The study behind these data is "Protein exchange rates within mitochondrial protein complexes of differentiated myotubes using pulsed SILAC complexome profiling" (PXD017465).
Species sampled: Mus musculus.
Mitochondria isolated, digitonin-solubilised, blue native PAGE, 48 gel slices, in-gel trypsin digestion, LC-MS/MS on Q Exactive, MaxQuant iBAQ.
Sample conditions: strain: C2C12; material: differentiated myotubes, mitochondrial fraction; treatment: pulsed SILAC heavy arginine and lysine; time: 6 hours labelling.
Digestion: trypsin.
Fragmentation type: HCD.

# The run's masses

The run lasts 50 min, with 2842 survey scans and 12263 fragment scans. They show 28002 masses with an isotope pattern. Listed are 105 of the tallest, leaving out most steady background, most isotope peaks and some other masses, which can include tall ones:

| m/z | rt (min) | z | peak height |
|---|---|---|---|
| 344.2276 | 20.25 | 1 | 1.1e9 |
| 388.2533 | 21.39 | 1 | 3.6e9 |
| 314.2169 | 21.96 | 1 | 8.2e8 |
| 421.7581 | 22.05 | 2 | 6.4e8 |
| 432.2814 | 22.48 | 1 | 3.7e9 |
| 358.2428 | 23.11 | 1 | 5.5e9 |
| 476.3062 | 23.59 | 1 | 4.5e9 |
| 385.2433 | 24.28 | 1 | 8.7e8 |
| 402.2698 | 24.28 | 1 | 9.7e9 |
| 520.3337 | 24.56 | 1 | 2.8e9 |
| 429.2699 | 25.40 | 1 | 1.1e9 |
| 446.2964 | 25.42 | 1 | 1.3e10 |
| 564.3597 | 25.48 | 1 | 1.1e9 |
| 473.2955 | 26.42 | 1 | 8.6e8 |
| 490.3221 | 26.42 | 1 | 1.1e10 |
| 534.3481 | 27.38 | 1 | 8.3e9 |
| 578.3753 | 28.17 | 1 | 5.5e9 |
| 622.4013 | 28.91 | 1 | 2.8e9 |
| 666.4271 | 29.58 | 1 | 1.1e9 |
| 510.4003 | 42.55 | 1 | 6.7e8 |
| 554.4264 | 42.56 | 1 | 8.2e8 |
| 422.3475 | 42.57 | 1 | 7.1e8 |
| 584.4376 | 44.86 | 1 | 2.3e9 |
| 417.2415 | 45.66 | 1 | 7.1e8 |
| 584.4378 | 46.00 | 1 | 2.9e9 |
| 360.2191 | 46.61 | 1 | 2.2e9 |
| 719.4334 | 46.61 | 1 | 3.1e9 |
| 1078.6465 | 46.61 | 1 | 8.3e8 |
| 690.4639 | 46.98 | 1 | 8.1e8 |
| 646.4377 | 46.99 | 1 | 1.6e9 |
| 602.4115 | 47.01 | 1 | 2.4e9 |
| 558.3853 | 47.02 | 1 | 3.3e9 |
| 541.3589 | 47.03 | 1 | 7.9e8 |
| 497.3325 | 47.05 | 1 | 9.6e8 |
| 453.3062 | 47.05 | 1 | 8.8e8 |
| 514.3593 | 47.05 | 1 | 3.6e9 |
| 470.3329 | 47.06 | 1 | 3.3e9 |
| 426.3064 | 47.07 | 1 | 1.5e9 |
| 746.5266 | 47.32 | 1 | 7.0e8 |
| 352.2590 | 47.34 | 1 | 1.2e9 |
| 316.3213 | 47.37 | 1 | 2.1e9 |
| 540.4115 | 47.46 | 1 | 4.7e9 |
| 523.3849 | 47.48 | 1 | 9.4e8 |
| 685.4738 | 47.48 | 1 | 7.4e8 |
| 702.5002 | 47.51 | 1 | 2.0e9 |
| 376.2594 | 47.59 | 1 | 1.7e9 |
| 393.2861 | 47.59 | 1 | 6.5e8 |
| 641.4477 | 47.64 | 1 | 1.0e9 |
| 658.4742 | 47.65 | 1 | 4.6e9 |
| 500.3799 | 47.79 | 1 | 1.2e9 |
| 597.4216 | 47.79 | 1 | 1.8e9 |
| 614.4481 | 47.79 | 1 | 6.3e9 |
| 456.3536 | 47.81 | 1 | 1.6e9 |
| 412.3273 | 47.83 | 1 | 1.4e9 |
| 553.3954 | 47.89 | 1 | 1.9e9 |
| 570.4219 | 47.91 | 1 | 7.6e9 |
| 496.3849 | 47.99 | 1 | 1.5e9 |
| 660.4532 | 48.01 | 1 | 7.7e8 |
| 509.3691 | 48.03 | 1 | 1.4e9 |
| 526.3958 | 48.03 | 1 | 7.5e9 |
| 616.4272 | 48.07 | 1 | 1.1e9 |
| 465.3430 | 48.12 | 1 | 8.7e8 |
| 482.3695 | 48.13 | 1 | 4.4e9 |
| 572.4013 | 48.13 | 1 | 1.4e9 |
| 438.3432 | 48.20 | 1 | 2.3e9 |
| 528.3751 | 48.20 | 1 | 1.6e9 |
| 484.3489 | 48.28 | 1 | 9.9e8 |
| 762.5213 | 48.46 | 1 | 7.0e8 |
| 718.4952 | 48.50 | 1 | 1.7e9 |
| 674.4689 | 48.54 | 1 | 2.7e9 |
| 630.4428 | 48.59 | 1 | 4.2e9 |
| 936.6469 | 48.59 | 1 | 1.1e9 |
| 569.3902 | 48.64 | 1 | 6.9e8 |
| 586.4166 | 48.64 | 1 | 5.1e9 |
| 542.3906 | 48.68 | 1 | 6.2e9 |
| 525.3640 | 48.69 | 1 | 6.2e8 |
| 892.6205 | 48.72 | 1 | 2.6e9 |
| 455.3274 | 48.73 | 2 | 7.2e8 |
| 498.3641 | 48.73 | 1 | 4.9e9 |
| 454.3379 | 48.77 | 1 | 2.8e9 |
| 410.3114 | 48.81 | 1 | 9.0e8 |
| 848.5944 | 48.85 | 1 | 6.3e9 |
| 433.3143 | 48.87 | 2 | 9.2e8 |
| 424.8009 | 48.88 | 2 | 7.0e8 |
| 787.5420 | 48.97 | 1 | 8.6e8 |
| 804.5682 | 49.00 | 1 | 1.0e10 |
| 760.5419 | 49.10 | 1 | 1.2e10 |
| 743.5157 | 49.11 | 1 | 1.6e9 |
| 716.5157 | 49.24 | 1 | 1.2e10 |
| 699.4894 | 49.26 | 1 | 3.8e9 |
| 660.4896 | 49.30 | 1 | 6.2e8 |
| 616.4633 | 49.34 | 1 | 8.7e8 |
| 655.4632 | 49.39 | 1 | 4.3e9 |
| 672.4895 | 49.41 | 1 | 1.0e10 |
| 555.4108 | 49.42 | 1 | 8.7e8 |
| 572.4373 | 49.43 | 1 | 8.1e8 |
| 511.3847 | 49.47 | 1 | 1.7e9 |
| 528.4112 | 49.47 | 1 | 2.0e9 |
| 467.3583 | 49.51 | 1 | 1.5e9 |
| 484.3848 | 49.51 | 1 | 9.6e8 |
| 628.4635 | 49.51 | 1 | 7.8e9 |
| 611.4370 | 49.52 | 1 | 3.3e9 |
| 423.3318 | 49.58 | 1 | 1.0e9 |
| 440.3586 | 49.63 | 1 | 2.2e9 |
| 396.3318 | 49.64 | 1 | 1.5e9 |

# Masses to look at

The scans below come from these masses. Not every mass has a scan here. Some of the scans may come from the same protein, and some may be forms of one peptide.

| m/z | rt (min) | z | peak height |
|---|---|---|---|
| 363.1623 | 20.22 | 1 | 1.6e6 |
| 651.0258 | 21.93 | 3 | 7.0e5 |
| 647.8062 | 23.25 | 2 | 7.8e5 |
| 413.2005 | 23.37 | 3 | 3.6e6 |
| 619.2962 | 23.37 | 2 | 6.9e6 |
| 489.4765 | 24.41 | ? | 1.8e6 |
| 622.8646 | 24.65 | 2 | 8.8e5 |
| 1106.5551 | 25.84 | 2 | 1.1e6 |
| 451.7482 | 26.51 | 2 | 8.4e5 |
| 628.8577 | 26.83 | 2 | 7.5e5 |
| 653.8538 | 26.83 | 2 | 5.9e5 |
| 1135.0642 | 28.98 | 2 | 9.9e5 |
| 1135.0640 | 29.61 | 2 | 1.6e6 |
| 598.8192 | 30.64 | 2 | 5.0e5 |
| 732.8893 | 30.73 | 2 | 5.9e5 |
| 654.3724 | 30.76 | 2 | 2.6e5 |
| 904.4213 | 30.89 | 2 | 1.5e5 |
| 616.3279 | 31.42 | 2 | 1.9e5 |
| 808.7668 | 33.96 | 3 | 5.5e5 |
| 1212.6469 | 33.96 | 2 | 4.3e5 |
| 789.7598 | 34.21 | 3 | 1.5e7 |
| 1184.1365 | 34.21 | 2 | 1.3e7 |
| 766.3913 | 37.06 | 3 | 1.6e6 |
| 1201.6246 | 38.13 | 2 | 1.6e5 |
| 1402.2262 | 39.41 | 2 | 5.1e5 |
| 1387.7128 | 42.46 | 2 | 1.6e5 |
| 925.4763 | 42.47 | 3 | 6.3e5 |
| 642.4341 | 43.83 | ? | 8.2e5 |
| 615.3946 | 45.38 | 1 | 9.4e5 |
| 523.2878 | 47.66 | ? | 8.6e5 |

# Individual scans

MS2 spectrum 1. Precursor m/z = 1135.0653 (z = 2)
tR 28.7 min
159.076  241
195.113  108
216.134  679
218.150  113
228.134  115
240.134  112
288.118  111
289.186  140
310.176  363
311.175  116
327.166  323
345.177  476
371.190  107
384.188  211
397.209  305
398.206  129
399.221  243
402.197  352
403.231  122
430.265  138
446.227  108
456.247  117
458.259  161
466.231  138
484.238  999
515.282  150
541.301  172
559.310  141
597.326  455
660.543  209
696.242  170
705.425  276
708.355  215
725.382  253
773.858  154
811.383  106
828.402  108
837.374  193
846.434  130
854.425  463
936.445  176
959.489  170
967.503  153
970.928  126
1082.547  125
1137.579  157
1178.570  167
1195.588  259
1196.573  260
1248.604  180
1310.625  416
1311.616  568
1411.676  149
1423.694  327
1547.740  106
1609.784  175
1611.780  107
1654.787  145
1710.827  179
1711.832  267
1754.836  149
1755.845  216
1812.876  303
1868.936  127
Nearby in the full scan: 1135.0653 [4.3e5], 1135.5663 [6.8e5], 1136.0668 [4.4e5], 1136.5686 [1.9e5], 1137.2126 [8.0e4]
Top candidate: SKELTTE[Carbamidomethyl]IDNNIEQISSYK
Confidence in the match: likely
Fragment assignments:
b2+: 216.134
internal NI: 228.134
internal TE[Carbamidomethyl]: 288.118
y2+: 310.176
b3-H2O+: 327.166
b3+: 345.177
internal IEQ: 371.190
y3+: 397.209
a4+: 430.265
b4+: 458.259
y4-H2O+: 466.231
y4+: 484.238
b5-H2O+: 541.301
b5+: 559.310
y5+: 597.326
b12++: 708.355
y6+: 725.382
b7-H2O+: 828.402
b7+: 846.434
y7+: 854.425
b8+: 959.489
y8+: 967.503
y18-H2O++: 1082.547
y10-NH3+: 1178.570
y10+: 1195.588
y11+: 1310.625
y12+: 1423.694
y13+: 1609.784
b14-H2O+: 1654.787
y14+: 1710.827
y14+ isotope: 1711.832

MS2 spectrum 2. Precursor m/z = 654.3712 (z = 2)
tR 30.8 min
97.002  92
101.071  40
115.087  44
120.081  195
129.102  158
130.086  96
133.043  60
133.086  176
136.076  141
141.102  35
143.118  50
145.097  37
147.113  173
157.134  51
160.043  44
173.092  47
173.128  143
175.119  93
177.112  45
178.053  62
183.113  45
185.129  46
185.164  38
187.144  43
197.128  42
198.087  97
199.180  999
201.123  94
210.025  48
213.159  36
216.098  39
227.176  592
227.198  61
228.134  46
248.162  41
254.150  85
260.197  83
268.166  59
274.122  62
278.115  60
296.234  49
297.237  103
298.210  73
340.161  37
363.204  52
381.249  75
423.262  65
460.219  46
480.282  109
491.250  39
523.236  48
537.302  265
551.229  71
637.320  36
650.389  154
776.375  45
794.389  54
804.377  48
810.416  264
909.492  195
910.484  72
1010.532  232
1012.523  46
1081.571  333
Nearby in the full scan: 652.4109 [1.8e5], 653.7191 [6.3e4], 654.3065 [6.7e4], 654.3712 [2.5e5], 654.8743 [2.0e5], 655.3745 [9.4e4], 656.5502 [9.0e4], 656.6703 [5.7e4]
Top candidate: LLATVC[Carbamidomethyl]LGGYLK
Confidence in the match: confident
Fragment assignments:
y1-H2O+: 129.102
y1-NH3+: 130.086
imm. C(cam): 133.043
imm. Y: 136.076
internal AT-CO: 145.097
y1+: 147.113
internal LA-CO: 157.134
internal AT: 173.092
internal TV-CO: 173.128
internal TV-H2O: 183.113
internal LA: 185.129
a2+: 199.180
internal TV: 201.123
b2+: 227.176
internal LGG: 228.134
y2+: 260.197
internal C[Carbamidomethyl]L: 274.122
internal GGY: 278.115
b3+: 298.210
b4-H2O+: 381.249
y3+: 423.262
y4+: 480.282
y5+: 537.302
y6+: 650.389
y7+: 810.416
y8+: 909.492
y9+: 1010.532
y10+: 1081.571

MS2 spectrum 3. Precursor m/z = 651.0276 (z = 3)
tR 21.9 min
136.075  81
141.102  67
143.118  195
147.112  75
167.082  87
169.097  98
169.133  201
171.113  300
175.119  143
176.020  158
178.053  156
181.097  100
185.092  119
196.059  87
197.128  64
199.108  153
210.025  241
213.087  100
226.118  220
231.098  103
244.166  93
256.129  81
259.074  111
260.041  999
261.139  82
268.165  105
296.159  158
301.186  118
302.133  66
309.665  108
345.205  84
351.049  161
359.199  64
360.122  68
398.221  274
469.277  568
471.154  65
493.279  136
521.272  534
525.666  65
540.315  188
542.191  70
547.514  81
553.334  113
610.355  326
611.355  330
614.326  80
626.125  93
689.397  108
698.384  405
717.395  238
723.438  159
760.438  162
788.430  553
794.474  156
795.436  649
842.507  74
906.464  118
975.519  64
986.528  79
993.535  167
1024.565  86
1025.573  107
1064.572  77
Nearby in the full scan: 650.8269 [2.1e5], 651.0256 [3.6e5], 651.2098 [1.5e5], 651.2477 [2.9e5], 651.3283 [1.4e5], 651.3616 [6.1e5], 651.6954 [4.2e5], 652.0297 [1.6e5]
Top candidate: not identified

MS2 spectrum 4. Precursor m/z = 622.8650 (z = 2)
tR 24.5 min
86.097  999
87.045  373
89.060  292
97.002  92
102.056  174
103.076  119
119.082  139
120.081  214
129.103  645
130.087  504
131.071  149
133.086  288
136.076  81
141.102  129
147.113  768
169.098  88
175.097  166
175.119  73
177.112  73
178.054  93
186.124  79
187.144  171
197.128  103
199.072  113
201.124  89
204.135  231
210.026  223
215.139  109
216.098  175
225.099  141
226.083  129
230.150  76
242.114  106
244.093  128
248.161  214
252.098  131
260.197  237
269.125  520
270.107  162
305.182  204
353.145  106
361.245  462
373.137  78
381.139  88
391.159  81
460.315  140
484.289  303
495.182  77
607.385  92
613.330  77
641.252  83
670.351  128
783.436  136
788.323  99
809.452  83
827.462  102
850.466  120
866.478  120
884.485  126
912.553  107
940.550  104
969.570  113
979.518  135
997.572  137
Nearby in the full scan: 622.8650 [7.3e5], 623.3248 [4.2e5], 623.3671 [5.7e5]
Top candidate: RVLDE[Carbamidomethyl]LTLTK
Confidence in the match: likely
Fragment assignments:
imm. L/I: 86.097
y1-H2O+: 129.103
y1-NH3+: 130.087
y1+: 147.113
y2-H2O+: 230.150
y2+: 248.161
y3+: 361.245
b4+: 484.289
b5+: 670.351
b6+: 783.436
b7-H2O+: 866.478
b7+: 884.485
a8+: 969.570
b8+: 997.572

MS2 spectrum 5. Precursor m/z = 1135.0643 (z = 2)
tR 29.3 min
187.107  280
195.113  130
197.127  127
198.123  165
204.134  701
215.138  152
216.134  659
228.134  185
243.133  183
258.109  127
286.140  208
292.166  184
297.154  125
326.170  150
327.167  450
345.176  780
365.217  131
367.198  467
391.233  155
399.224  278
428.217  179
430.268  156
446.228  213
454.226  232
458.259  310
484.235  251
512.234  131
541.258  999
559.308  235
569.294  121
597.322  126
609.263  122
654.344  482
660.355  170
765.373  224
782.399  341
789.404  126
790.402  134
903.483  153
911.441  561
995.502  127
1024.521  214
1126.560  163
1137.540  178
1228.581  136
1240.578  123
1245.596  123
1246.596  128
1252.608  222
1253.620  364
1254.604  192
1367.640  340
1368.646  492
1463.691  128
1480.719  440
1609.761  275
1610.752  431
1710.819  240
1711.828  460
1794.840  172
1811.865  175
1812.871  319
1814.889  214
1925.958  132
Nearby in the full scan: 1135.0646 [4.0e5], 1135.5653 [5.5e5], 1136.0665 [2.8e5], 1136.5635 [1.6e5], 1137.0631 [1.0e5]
Top candidate: unassigned

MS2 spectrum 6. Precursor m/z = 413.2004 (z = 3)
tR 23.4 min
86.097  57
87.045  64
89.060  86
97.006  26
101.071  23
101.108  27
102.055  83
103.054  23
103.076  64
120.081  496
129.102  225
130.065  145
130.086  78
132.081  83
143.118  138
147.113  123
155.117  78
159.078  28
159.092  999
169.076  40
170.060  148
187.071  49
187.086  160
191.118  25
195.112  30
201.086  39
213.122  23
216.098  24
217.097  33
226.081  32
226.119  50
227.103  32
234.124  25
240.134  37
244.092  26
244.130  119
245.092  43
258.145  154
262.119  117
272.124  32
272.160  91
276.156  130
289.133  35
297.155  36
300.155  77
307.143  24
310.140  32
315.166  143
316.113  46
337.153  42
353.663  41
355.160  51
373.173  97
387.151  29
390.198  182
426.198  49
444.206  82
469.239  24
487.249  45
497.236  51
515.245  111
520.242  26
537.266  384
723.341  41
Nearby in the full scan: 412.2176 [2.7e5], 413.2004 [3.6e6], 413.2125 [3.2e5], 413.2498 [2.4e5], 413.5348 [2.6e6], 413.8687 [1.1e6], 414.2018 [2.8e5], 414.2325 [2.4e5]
Top candidate: KDAEAWFNEK
Confidence in the match: confident
Fragment assignments:
a1+: 101.108
imm. E: 102.055
imm. F: 120.081
y1-H2O+: 129.102
y1-NH3+: 130.086
y1+: 147.113
internal DA-CO: 159.078
imm. W: 159.092
internal DA: 187.071
y3-NH3++: 187.086
internal AE: 201.086
internal NE-CO: 216.098
internal NE-H2O: 226.081
b2-H2O+: 226.119
b2-NH3+: 227.103
internal FN-CO: 234.124
internal NE: 244.092
b2+: 244.130
y2-H2O+: 258.145
internal FN: 262.119
internal AEA: 272.124
y2+: 276.156
b3-H2O+: 297.155
b3+: 315.166
internal DAE: 316.113
y5-NH3++: 353.663
y3-NH3+: 373.173
internal DAEA: 387.151
y3+: 390.198
b4-H2O+: 426.198
b4+: 444.206
a5+: 487.249
b5-H2O+: 497.236
b5+: 515.245
y4-NH3+: 520.242
y4+: 537.266
y5+: 723.341

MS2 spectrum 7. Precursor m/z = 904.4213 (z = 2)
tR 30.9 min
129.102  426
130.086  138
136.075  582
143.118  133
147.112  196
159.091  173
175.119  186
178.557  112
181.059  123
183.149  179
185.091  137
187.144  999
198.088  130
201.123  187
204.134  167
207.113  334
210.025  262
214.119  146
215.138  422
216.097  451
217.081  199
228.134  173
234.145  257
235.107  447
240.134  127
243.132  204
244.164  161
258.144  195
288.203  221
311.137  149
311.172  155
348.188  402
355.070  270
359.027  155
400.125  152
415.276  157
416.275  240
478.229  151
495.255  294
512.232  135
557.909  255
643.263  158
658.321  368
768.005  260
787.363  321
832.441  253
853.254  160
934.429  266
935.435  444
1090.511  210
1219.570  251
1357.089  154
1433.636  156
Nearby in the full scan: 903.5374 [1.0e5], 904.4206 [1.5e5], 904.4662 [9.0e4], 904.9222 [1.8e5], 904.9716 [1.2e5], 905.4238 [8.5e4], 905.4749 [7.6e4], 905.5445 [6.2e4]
Top candidate: TLSQC[Carbamidomethyl]GAGVFEYFNSK
Confidence in the match: confident
Fragment assignments:
y1-H2O+: 129.102
y1-NH3+: 130.086
imm. Y: 136.075
y1+: 147.112
a2+: 187.144
b2+: 215.138
internal AGV: 228.134
y2+: 234.145
y3+: 348.188
y4-NH3+: 478.229
y4+: 495.255
y5+: 658.321
y6+: 787.363
y7+: 934.429
y9+: 1090.511

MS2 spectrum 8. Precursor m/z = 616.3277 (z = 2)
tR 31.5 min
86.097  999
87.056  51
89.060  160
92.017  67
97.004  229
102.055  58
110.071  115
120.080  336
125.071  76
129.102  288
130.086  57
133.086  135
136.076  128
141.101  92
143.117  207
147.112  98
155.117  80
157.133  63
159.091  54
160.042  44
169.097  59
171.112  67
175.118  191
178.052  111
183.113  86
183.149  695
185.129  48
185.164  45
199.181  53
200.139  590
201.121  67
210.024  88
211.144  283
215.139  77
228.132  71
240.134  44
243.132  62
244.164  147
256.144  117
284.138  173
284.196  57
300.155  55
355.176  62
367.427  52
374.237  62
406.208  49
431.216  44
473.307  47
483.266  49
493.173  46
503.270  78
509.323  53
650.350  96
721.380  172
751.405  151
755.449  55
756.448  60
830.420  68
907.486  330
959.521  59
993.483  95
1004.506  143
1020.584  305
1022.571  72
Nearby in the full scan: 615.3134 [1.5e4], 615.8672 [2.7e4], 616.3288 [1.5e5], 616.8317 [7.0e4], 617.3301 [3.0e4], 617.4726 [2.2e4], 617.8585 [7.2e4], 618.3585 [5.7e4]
Top candidate: NIPWAFENIK
Confidence in the match: probable
Fragment assignments:
imm. L/I: 86.097
a1+: 87.056
imm. E: 102.055
imm. F: 120.080
y1-H2O+: 129.102
y1-NH3+: 130.086
y1+: 147.112
imm. W: 159.091
a2+: 200.139
b2+: 228.132
internal PWA: 355.176
y3+: 374.237
y4+: 503.270
y5+: 650.350
y6+: 721.380
y8+: 1004.506

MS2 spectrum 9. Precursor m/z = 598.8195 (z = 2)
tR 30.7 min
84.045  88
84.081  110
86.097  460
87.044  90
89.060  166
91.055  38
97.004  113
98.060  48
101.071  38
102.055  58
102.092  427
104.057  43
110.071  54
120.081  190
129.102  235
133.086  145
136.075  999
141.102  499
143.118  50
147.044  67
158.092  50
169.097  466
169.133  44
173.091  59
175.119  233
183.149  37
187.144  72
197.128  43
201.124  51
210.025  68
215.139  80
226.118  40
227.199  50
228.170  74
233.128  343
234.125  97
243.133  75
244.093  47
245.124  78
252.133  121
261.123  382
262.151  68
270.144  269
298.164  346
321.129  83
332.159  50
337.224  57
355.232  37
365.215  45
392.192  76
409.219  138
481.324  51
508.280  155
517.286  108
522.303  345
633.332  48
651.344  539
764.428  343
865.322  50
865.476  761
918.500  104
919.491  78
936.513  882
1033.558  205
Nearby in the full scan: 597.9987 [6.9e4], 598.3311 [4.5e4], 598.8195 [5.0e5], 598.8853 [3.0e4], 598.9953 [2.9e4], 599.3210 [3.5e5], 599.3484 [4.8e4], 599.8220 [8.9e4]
Top candidate: YPATLELFSR
Confidence in the match: confident
Fragment assignments:
imm. E-H2O: 84.045
imm. L/I: 86.097
imm. E: 102.055
imm. F: 120.081
imm. Y: 136.075
internal PA-CO: 141.102
y1-NH3+: 158.092
internal PA: 169.097
internal AT: 173.091
y1+: 175.119
internal TL-CO: 187.144
internal TL-H2O: 197.128
internal TL: 215.139
a2+: 233.128
internal LE: 243.133
y2-NH3+: 245.124
internal PAT-H2O: 252.133
b2+: 261.123
y2+: 262.151
internal PAT: 270.144
b3+: 332.159
y3-NH3+: 392.192
y3+: 409.219
y9-H2O++: 508.280
y9++: 517.286
y4+: 522.303
y5-H2O+: 633.332
y5+: 651.344
y6+: 764.428
y7+: 865.476
y8-H2O+: 918.500
y8-NH3+: 919.491
y8+: 936.513
y9+: 1033.558

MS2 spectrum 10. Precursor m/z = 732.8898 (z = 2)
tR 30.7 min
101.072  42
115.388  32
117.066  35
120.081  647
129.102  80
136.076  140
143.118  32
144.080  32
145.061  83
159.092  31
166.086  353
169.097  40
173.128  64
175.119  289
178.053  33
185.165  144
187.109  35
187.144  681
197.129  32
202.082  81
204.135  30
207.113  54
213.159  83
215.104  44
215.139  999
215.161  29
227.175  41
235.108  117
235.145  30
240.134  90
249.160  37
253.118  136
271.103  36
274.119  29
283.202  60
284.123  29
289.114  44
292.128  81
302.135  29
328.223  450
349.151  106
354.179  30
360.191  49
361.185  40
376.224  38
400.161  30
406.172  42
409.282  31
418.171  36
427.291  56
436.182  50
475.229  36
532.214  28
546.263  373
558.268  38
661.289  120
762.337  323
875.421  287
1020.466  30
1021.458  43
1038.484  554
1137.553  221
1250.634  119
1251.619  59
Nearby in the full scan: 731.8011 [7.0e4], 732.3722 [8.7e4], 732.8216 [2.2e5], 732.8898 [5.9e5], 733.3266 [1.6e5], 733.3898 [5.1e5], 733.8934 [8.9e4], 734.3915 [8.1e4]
Top candidate: TLLVYLTDANADR
Confidence in the match: confident
Fragment assignments:
imm. Y: 136.076
y1+: 175.119
internal LV-CO: 185.165
a2+: 187.144
b2-H2O+: 197.129
internal LV: 213.159
b2+: 215.139
internal LL: 227.175
b3+: 328.223
y3+: 361.185
internal LVY: 376.224
b4-H2O+: 409.282
b4+: 427.291
y4+: 475.229
y5+: 546.263
y6+: 661.289
y7+: 762.337
y8+: 875.421
y9-H2O+: 1020.466
y9-NH3+: 1021.458
y9+: 1038.484
y10+: 1137.553
y11+: 1250.634

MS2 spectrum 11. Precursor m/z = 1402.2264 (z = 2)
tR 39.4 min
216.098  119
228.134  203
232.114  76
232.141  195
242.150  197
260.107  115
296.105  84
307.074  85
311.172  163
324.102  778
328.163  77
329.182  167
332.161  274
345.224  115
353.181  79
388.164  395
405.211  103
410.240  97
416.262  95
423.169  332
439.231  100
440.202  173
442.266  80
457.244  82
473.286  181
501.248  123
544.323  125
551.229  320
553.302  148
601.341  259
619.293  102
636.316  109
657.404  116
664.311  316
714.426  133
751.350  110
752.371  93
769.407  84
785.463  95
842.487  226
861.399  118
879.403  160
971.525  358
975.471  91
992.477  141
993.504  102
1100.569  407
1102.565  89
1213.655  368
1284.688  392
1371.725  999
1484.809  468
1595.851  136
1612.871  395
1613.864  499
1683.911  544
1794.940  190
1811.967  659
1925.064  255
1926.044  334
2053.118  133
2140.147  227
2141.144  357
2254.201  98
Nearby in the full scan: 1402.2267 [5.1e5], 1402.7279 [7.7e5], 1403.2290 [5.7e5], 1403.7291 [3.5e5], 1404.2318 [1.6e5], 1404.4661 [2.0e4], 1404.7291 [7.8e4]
Top candidate: unassigned

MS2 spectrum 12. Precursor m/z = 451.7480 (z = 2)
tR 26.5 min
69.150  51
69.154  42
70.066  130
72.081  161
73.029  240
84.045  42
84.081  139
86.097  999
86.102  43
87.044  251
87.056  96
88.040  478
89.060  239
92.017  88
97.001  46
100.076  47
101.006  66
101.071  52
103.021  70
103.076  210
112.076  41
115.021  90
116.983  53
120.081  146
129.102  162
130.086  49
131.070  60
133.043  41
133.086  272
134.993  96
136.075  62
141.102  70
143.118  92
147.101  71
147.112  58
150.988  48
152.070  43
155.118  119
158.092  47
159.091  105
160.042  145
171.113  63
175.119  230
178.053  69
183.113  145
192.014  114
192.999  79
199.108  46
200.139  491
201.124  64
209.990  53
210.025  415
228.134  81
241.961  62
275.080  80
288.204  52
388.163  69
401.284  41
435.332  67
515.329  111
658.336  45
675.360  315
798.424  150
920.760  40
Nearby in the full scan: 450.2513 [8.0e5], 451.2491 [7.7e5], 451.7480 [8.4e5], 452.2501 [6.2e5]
Top candidate: NLC[Carbamidomethyl]NLLR
Confidence in the match: probable
Fragment assignments:
imm. L/I: 86.097
a1+: 87.056
imm. C(cam): 133.043
y1-NH3+: 158.092
y1+: 175.119
a2+: 200.139
b2+: 228.134
y2+: 288.204
b3+: 388.163
y3+: 401.284
y4+: 515.329
y5-NH3+: 658.336
y5+: 675.360

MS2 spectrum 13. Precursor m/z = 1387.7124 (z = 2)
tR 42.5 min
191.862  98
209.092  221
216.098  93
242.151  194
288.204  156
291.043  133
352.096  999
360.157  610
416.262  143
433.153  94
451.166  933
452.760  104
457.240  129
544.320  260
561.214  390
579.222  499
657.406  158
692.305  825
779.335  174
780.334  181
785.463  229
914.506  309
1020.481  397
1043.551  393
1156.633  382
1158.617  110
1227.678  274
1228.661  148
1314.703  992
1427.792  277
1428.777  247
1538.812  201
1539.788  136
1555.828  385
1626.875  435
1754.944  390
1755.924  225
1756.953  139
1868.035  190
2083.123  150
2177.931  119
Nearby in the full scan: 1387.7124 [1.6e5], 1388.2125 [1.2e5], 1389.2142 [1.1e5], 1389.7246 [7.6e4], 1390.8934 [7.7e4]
Top candidate: [Formyl]-YC[Carbamidomethyl]VQLSQIQAQISALEEQLQQIR
Confidence in the match: probable
Fragment assignments:
internal SQ: 216.098
internal QL: 242.151
y2+: 288.204
b2+: 352.096
y3+: 416.262
b3-H2O+: 433.153
b3+: 451.166
internal QLSQ: 457.240
y4+: 544.320
b4-H2O+: 561.214
b4+: 579.222
y5+: 657.406
b5+: 692.305
b6+: 779.335
y6+: 785.463
y7+: 914.506
b8+: 1020.481
y8+: 1043.551
y9+: 1156.633
y10+: 1227.678
y11+: 1314.703
y12+: 1427.792
y13-NH3+: 1538.812
y13+: 1555.828
y14+: 1626.875
y15+: 1754.944
y16+: 1868.035
y18+: 2083.123

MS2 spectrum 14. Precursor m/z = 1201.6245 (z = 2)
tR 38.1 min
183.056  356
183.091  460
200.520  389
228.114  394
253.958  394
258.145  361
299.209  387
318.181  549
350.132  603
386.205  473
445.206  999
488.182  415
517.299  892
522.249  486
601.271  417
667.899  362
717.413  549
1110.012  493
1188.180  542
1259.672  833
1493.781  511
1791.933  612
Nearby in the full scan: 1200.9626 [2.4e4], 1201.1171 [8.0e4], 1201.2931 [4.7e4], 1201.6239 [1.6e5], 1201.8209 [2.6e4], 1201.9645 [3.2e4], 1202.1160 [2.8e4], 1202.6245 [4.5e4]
Top candidate: EYGLFYLQQGDSGLLSILEQK at M+1
Confidence in the match: probable
Fragment assignments:
y2-NH3+: 258.145
internal GLF: 318.181
b3+: 350.132
y3-H2O+: 386.205
b4-H2O+: 445.206
y4+: 517.299
y6+: 717.413
y12+: 1259.672
y16+: 1791.933

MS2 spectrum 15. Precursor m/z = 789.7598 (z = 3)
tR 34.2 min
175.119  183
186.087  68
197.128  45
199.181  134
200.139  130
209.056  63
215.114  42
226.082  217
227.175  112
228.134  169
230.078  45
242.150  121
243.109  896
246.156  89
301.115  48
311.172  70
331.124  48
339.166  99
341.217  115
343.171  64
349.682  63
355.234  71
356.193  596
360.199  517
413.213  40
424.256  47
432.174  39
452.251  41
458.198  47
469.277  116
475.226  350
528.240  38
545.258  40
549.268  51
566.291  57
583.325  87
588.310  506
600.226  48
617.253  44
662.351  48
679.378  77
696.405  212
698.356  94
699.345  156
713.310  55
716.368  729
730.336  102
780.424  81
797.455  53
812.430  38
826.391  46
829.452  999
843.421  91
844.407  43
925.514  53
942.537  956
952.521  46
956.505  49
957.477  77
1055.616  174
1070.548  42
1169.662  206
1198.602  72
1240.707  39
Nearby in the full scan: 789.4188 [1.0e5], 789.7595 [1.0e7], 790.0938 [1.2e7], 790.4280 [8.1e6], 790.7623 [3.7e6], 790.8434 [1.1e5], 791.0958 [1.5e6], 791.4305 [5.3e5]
Top candidate: NQILNLTTDNANILLQIDNAR
Confidence in the match: confident
Fragment assignments:
y1+: 175.119
internal NA: 186.087
internal IL-CO: 199.181
internal LN-CO: 200.139
a2+: 215.114
b2-NH3+: 226.082
internal IL: 227.175
internal LN: 228.134
internal DN: 230.078
internal QI: 242.150
b2+: 243.109
y2+: 246.156
internal DNA: 301.115
internal TDN: 331.124
b3-NH3+: 339.166
internal ILN: 341.217
y3-NH3+: 343.171
y6-H2O++: 349.682
internal QIL: 355.234
b3+: 356.193
y3+: 360.199
internal NANI: 413.213
internal TTDN: 432.174
b4-NH3+: 452.251
y4-NH3+: 458.198
b4+: 469.277
y4+: 475.226
b5-NH3+: 566.291
b5+: 583.325
y5+: 588.310
b6-NH3+: 679.378
b6+: 696.405
y6-H2O+: 698.356
y6-NH3+: 699.345
y6+: 716.368
b7-NH3+: 780.424
b7+: 797.455
y7-NH3+: 812.430
y7+: 829.452
y8-NH3+: 925.514
y8+: 942.537
y9+: 1055.616
y10+: 1169.662
b11+: 1198.602
y11+: 1240.707

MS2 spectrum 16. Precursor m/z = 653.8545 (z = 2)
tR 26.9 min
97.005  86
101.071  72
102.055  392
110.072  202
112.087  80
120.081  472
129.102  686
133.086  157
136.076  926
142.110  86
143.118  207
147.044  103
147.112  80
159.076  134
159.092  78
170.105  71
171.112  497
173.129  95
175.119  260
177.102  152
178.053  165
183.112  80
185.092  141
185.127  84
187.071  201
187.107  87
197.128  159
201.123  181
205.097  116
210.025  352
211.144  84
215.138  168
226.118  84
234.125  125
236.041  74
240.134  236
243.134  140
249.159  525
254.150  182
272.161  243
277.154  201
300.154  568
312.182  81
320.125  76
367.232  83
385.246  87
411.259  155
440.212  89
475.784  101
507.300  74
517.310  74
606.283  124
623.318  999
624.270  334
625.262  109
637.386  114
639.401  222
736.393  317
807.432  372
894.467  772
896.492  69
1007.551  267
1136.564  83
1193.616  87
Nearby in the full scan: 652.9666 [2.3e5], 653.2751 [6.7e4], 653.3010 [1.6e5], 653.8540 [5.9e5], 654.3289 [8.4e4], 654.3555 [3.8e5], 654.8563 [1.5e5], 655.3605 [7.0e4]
Top candidate: LGELSALPSTYR
Confidence in the match: confident
Fragment assignments:
imm. E: 102.055
imm. R-NH3: 112.087
imm. Y: 136.076
a2+: 143.118
internal SA: 159.076
b2+: 171.112
internal LS-CO: 173.129
y1+: 175.119
internal LS-H2O: 183.112
internal PS: 185.092
internal AL: 185.127
internal GE: 187.071
internal LS: 201.123
internal LP: 211.144
internal EL-CO: 215.138
internal EL: 243.134
a3+: 272.161
b3+: 300.154
internal LSAL: 385.246
y5-NH3+: 606.283
y5+: 623.318
y6+: 736.393
y7+: 807.432
y8+: 894.467
y9+: 1007.551
y11+: 1193.616

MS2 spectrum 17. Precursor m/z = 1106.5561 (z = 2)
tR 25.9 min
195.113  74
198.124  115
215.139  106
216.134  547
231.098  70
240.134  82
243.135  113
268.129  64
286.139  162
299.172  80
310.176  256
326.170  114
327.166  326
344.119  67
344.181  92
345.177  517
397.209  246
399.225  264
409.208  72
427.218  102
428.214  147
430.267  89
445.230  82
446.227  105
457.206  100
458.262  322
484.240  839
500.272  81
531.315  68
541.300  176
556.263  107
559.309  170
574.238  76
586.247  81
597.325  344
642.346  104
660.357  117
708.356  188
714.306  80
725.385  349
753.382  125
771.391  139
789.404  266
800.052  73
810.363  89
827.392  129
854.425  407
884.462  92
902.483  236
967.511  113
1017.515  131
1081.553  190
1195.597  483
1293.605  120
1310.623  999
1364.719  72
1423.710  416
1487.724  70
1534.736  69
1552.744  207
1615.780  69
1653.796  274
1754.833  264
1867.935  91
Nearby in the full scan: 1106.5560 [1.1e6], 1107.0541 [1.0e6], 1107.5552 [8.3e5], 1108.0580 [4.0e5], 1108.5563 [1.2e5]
Top candidate: SKELTTEIDNNIEQISSYK
Confidence in the match: confident
Fragment assignments:
b2-H2O+: 198.124
internal LT: 215.139
b2+: 216.134
internal TE: 231.098
internal EL: 243.135
y2+: 310.176
internal ELT-H2O: 326.170
b3-H2O+: 327.166
internal DNN: 344.119
internal ELT: 344.181
b3+: 345.177
y3+: 397.209
a4+: 430.267
internal ELTT: 445.230
internal IDNN: 457.206
b4+: 458.262
y4+: 484.240
a5+: 531.315
b5-H2O+: 541.300
b5+: 559.309
y5+: 597.325
b6-H2O+: 642.346
b6+: 660.357
y6-NH3+: 708.356
y6+: 725.385
b7-H2O+: 771.391
b7+: 789.404
y7+: 854.425
b8+: 902.483
y8+: 967.511
b9+: 1017.515
y9+: 1081.553
y10+: 1195.597
y11-NH3+: 1293.605
y11+: 1310.623
y12+: 1423.710
b13+: 1487.724
y13-H2O+: 1534.736
y13+: 1552.744
b14+: 1615.780
y14+: 1653.796
y15+: 1754.833
y16+: 1867.935

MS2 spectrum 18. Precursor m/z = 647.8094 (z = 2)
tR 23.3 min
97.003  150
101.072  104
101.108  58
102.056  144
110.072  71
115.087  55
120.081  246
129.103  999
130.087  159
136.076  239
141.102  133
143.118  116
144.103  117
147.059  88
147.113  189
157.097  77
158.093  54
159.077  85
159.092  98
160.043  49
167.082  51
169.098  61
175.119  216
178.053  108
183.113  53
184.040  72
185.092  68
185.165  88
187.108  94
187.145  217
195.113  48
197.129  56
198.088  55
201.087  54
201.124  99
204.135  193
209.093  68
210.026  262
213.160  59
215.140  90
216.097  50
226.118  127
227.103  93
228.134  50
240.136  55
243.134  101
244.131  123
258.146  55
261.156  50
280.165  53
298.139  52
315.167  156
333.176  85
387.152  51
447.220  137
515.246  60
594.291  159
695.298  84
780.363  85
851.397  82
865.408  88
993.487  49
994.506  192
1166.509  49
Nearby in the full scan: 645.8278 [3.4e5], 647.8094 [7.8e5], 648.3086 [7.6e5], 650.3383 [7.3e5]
Relative to scan 6, the neutral mass is about 57.02 Da heavier. The peaks in common include scan 6's b2+, b3+, b5+ and y1+. Moved by the same mass: scan 6's y2+ to 333.176, y3+ to 447.220, y4+ to 594.291, y5+ to 780.363.
Top candidate: KDAEAWFNE[Carbamidomethyl]K
Confidence in the match: likely
Fragment assignments:
a1+: 101.108
imm. E: 102.056
imm. F: 120.081
y1-H2O+: 129.103
y1-NH3+: 130.087
y1+: 147.113
imm. W: 159.092
b2-H2O+: 226.118
b2-NH3+: 227.103
b2+: 244.131
b3-NH3+: 298.139
b3+: 315.167
y2+: 333.176
internal DAEA: 387.152
y3+: 447.220
b5+: 515.246
y4+: 594.291
y5+: 780.363
y6+: 851.397
y9+: 1166.509

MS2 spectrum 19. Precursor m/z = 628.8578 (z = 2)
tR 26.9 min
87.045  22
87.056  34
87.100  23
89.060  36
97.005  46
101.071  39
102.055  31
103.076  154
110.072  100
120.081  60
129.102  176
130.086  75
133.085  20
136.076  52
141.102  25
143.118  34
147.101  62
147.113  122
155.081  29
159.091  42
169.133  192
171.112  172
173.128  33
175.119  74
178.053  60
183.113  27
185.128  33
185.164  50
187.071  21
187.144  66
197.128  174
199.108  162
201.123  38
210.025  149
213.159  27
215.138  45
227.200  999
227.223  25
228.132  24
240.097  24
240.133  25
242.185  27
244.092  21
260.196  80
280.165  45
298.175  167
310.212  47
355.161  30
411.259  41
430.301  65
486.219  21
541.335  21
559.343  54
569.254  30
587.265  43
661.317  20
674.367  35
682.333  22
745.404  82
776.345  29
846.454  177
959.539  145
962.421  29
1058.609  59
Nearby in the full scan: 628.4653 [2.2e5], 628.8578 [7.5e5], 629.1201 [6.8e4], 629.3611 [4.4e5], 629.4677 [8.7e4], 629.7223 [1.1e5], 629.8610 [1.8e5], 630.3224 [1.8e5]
Top candidate: TPVLTADEGILK
Confidence in the match: confident
Fragment assignments:
imm. E: 102.055
y1-H2O+: 129.102
y1-NH3+: 130.086
y1+: 147.113
a2+: 171.112
b2+: 199.108
y2-H2O+: 242.185
y2+: 260.196
b3-H2O+: 280.165
b3+: 298.175
internal PVL: 310.212
b4+: 411.259
y4+: 430.301
y5-H2O+: 541.335
y5+: 559.343
y6+: 674.367
y7+: 745.404
y8+: 846.454
y9+: 959.539
y10+: 1058.609

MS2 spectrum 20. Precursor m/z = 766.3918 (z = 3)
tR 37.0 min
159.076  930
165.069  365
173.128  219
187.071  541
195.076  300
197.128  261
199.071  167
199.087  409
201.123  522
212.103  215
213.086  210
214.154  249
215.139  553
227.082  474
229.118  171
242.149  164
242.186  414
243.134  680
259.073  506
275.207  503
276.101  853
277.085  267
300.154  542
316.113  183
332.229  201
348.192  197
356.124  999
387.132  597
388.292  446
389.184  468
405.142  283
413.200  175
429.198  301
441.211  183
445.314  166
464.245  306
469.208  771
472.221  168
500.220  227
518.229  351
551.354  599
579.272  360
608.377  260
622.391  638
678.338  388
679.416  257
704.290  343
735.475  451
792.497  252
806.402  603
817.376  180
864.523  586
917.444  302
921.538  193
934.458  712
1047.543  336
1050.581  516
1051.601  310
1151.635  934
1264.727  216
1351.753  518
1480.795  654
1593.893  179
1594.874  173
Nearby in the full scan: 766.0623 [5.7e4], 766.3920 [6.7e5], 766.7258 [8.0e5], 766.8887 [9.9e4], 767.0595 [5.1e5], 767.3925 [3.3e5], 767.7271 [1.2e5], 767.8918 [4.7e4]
Top candidate: ADLEM[Oxidation]QIESLTEE[Carbamidomethyl]LAYLKK
Confidence in the match: unlikely
Alternatives: ADLEM[Oxidation]QIESLTEELAYLK[Carbamidomethyl]K [unlikely]; ADLEM[Oxidation]QIESLTE[Carbamidomethyl]ELAYLKK [unlikely]
Same sequence; the site is what is uncertain.
Fragment assignments, taking the likeliest candidate:
a2+: 159.076
b2+: 187.071
y2+: 275.207
b3+: 300.154
internal LAY: 348.192
internal EM[Oxidation]Q-H2O: 387.132
y3+: 388.292
internal M[Oxidation]QI: 389.184
internal EM[Oxidation]Q: 405.142
b4+: 429.198
internal LEM[Oxidation]Q: 518.229
y4+: 551.354
y5+: 622.391
b6+: 704.290
y6+: 735.475
b7+: 817.376
y7+: 921.538
y17-NH3++: 1047.543
y8+: 1050.581
y9+: 1151.635
y10+: 1264.727
y11+: 1351.753
y12+: 1480.795
y13+: 1593.893

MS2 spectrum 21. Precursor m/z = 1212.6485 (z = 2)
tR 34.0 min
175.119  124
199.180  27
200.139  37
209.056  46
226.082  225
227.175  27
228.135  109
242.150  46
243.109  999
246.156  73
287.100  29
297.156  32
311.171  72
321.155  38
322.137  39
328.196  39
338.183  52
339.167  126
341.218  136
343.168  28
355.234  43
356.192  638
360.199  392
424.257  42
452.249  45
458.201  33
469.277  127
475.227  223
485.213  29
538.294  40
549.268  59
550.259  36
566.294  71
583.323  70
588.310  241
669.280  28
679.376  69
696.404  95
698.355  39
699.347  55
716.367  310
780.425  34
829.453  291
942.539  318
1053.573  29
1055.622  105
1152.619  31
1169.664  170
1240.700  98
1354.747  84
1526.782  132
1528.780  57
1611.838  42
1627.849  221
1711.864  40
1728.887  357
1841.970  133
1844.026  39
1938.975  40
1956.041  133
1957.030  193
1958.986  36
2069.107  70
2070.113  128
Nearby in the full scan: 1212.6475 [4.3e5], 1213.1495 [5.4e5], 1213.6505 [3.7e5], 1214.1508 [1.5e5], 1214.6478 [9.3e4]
Against scan 15, the neutral mass is about 57.02 Da heavier. Recurring here: that scan's y4+, y5+, y6+, y7+, y8+, y9+, y10+ and y11+.
Top candidate: NQILNLTTD[Carbamidomethyl]NANILLQIDNAR
Confidence in the match: probable
Fragment assignments:
y1+: 175.119
internal IL-CO: 199.180
internal LN-CO: 200.139
b2-NH3+: 226.082
internal IL: 227.175
internal LN: 228.135
internal QI: 242.150
b2+: 243.109
y2+: 246.156
internal D[Carbamidomethyl]N: 287.100
a3+: 328.196
b3-H2O+: 338.183
b3-NH3+: 339.167
internal ILN: 341.218
y3-NH3+: 343.168
internal QIL: 355.234
b3+: 356.192
y3+: 360.199
b4-NH3+: 452.249
y4-NH3+: 458.201
b4+: 469.277
y4+: 475.227
b5-NH3+: 566.294
b5+: 583.323
y5+: 588.310
b6-NH3+: 679.376
b6+: 696.404
y6-H2O+: 698.355
y6-NH3+: 699.347
y6+: 716.367
b7-NH3+: 780.425
y7+: 829.453
y8+: 942.539
y9+: 1055.622
y10+: 1169.664
y11+: 1240.700
y12+: 1354.747
y13+: 1526.782
y14+: 1627.849
y15-NH3+: 1711.864
y15+: 1728.887
y16+: 1841.970
y17-NH3+: 1938.975
y18+: 2069.107
y18+ isotope: 2070.113

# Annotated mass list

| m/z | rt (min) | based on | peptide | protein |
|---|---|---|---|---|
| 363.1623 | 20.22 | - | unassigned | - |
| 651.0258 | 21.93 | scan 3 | unassigned | - |
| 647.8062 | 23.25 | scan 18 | KDAEAWFNE[Carbamidomethyl]K (uncertain) | KRT10 of Homo sapiens (or a close relative), a contaminant, if the peptide is right |
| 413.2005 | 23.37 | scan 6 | KDAEAWFNEK | KRT10 of Homo sapiens (or a close relative), a contaminant |
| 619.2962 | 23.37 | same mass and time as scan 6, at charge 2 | KDAEAWFNEK | KRT10 of Homo sapiens (or a close relative), a contaminant |
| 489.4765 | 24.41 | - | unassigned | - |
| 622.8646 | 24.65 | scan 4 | RVLDE[Carbamidomethyl]LTLTK (uncertain) | KRT10 of Homo sapiens (or a close relative), a contaminant, if the peptide is right |
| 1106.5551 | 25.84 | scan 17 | SKELTTEIDNNIEQISSYK | KRT10 of Homo sapiens (or a close relative), a contaminant |
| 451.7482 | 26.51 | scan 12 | NLC[Carbamidomethyl]NLLR | Tep1 |
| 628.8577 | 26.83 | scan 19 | TPVLTADEGILK | Tep1 |
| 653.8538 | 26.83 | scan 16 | LGELSALPSTYR | Tep1 |
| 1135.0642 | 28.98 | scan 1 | SKELTTE[Carbamidomethyl]IDNNIEQISSYK (uncertain) | KRT10 of Homo sapiens (or a close relative), a contaminant, if the peptide is right |
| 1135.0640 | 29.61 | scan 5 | unassigned | - |
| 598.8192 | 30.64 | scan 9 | YPATLELFSR | Tep1 |
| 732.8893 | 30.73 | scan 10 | TLLVYLTDANADR | Tep1 |
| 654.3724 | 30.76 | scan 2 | LLATVC[Carbamidomethyl]LGGYLK | Tep1 |
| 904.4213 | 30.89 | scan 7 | TLSQC[Carbamidomethyl]GAGVFEYFNSK | Parp4 |
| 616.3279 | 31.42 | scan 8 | NIPWAFENIK | Parp4 |
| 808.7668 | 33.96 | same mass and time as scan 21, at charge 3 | NQILNLTTD[Carbamidomethyl]NANILLQIDNAR | KRT10 of Homo sapiens (or a close relative), a contaminant |
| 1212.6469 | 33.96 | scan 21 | NQILNLTTD[Carbamidomethyl]NANILLQIDNAR | KRT10 of Homo sapiens (or a close relative), a contaminant |
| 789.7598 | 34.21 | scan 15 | NQILNLTTDNANILLQIDNAR | KRT10 of Homo sapiens (or a close relative), a contaminant |
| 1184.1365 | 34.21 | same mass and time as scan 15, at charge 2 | NQILNLTTDNANILLQIDNAR | KRT10 of Homo sapiens (or a close relative), a contaminant |
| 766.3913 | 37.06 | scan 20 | ADLEM[Oxidation]QIESLTEE[Carbamidomethyl]LAYLKK (only a guess) | KRT10 of Homo sapiens (or a close relative), a contaminant, if the peptide is right |
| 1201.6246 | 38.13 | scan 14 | EYGLFYLQQGDSGLLSILEQK at M+1 | Tep1 |
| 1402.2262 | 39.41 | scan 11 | unassigned | - |
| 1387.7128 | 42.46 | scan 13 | [Formyl]-YC[Carbamidomethyl]VQLSQIQAQISALEEQLQQIR | KRT10 of Homo sapiens (or a close relative), a contaminant |
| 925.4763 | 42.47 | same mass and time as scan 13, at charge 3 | [Formyl]-YC[Carbamidomethyl]VQLSQIQAQISALEEQLQQIR | KRT10 of Homo sapiens (or a close relative), a contaminant |
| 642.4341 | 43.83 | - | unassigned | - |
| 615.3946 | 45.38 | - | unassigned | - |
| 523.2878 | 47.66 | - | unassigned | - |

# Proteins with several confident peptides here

- Scans 2, 9, 10, 12, 14, 16 and 19: 7 peptides of Telomerase protein component 1 (Tep1, P97499). These scans cover residues 471-480, 535-541, 687-699, 740-751, 1235-1246, 1780-1791 and 2429-2449 of its 2629 residues.
- Scans 6, 13, 15, 17 and 21: 4 peptides of Keratin, type I cytoskeletal 10 (KRT10, P13645, Homo sapiens), a common contaminant. These scans cover residues 208-228, 334-362 and 400-422 of its 584 residues. Scans 1, 4, 18 and 20 may belong here too.
- Scans 7 and 8: 2 peptides of Protein mono-ADP-ribosyltransferase PARP4 (Parp4, E9PYK3). These scans cover residues 1008-1023 and 1907-1916 of its 1969 residues.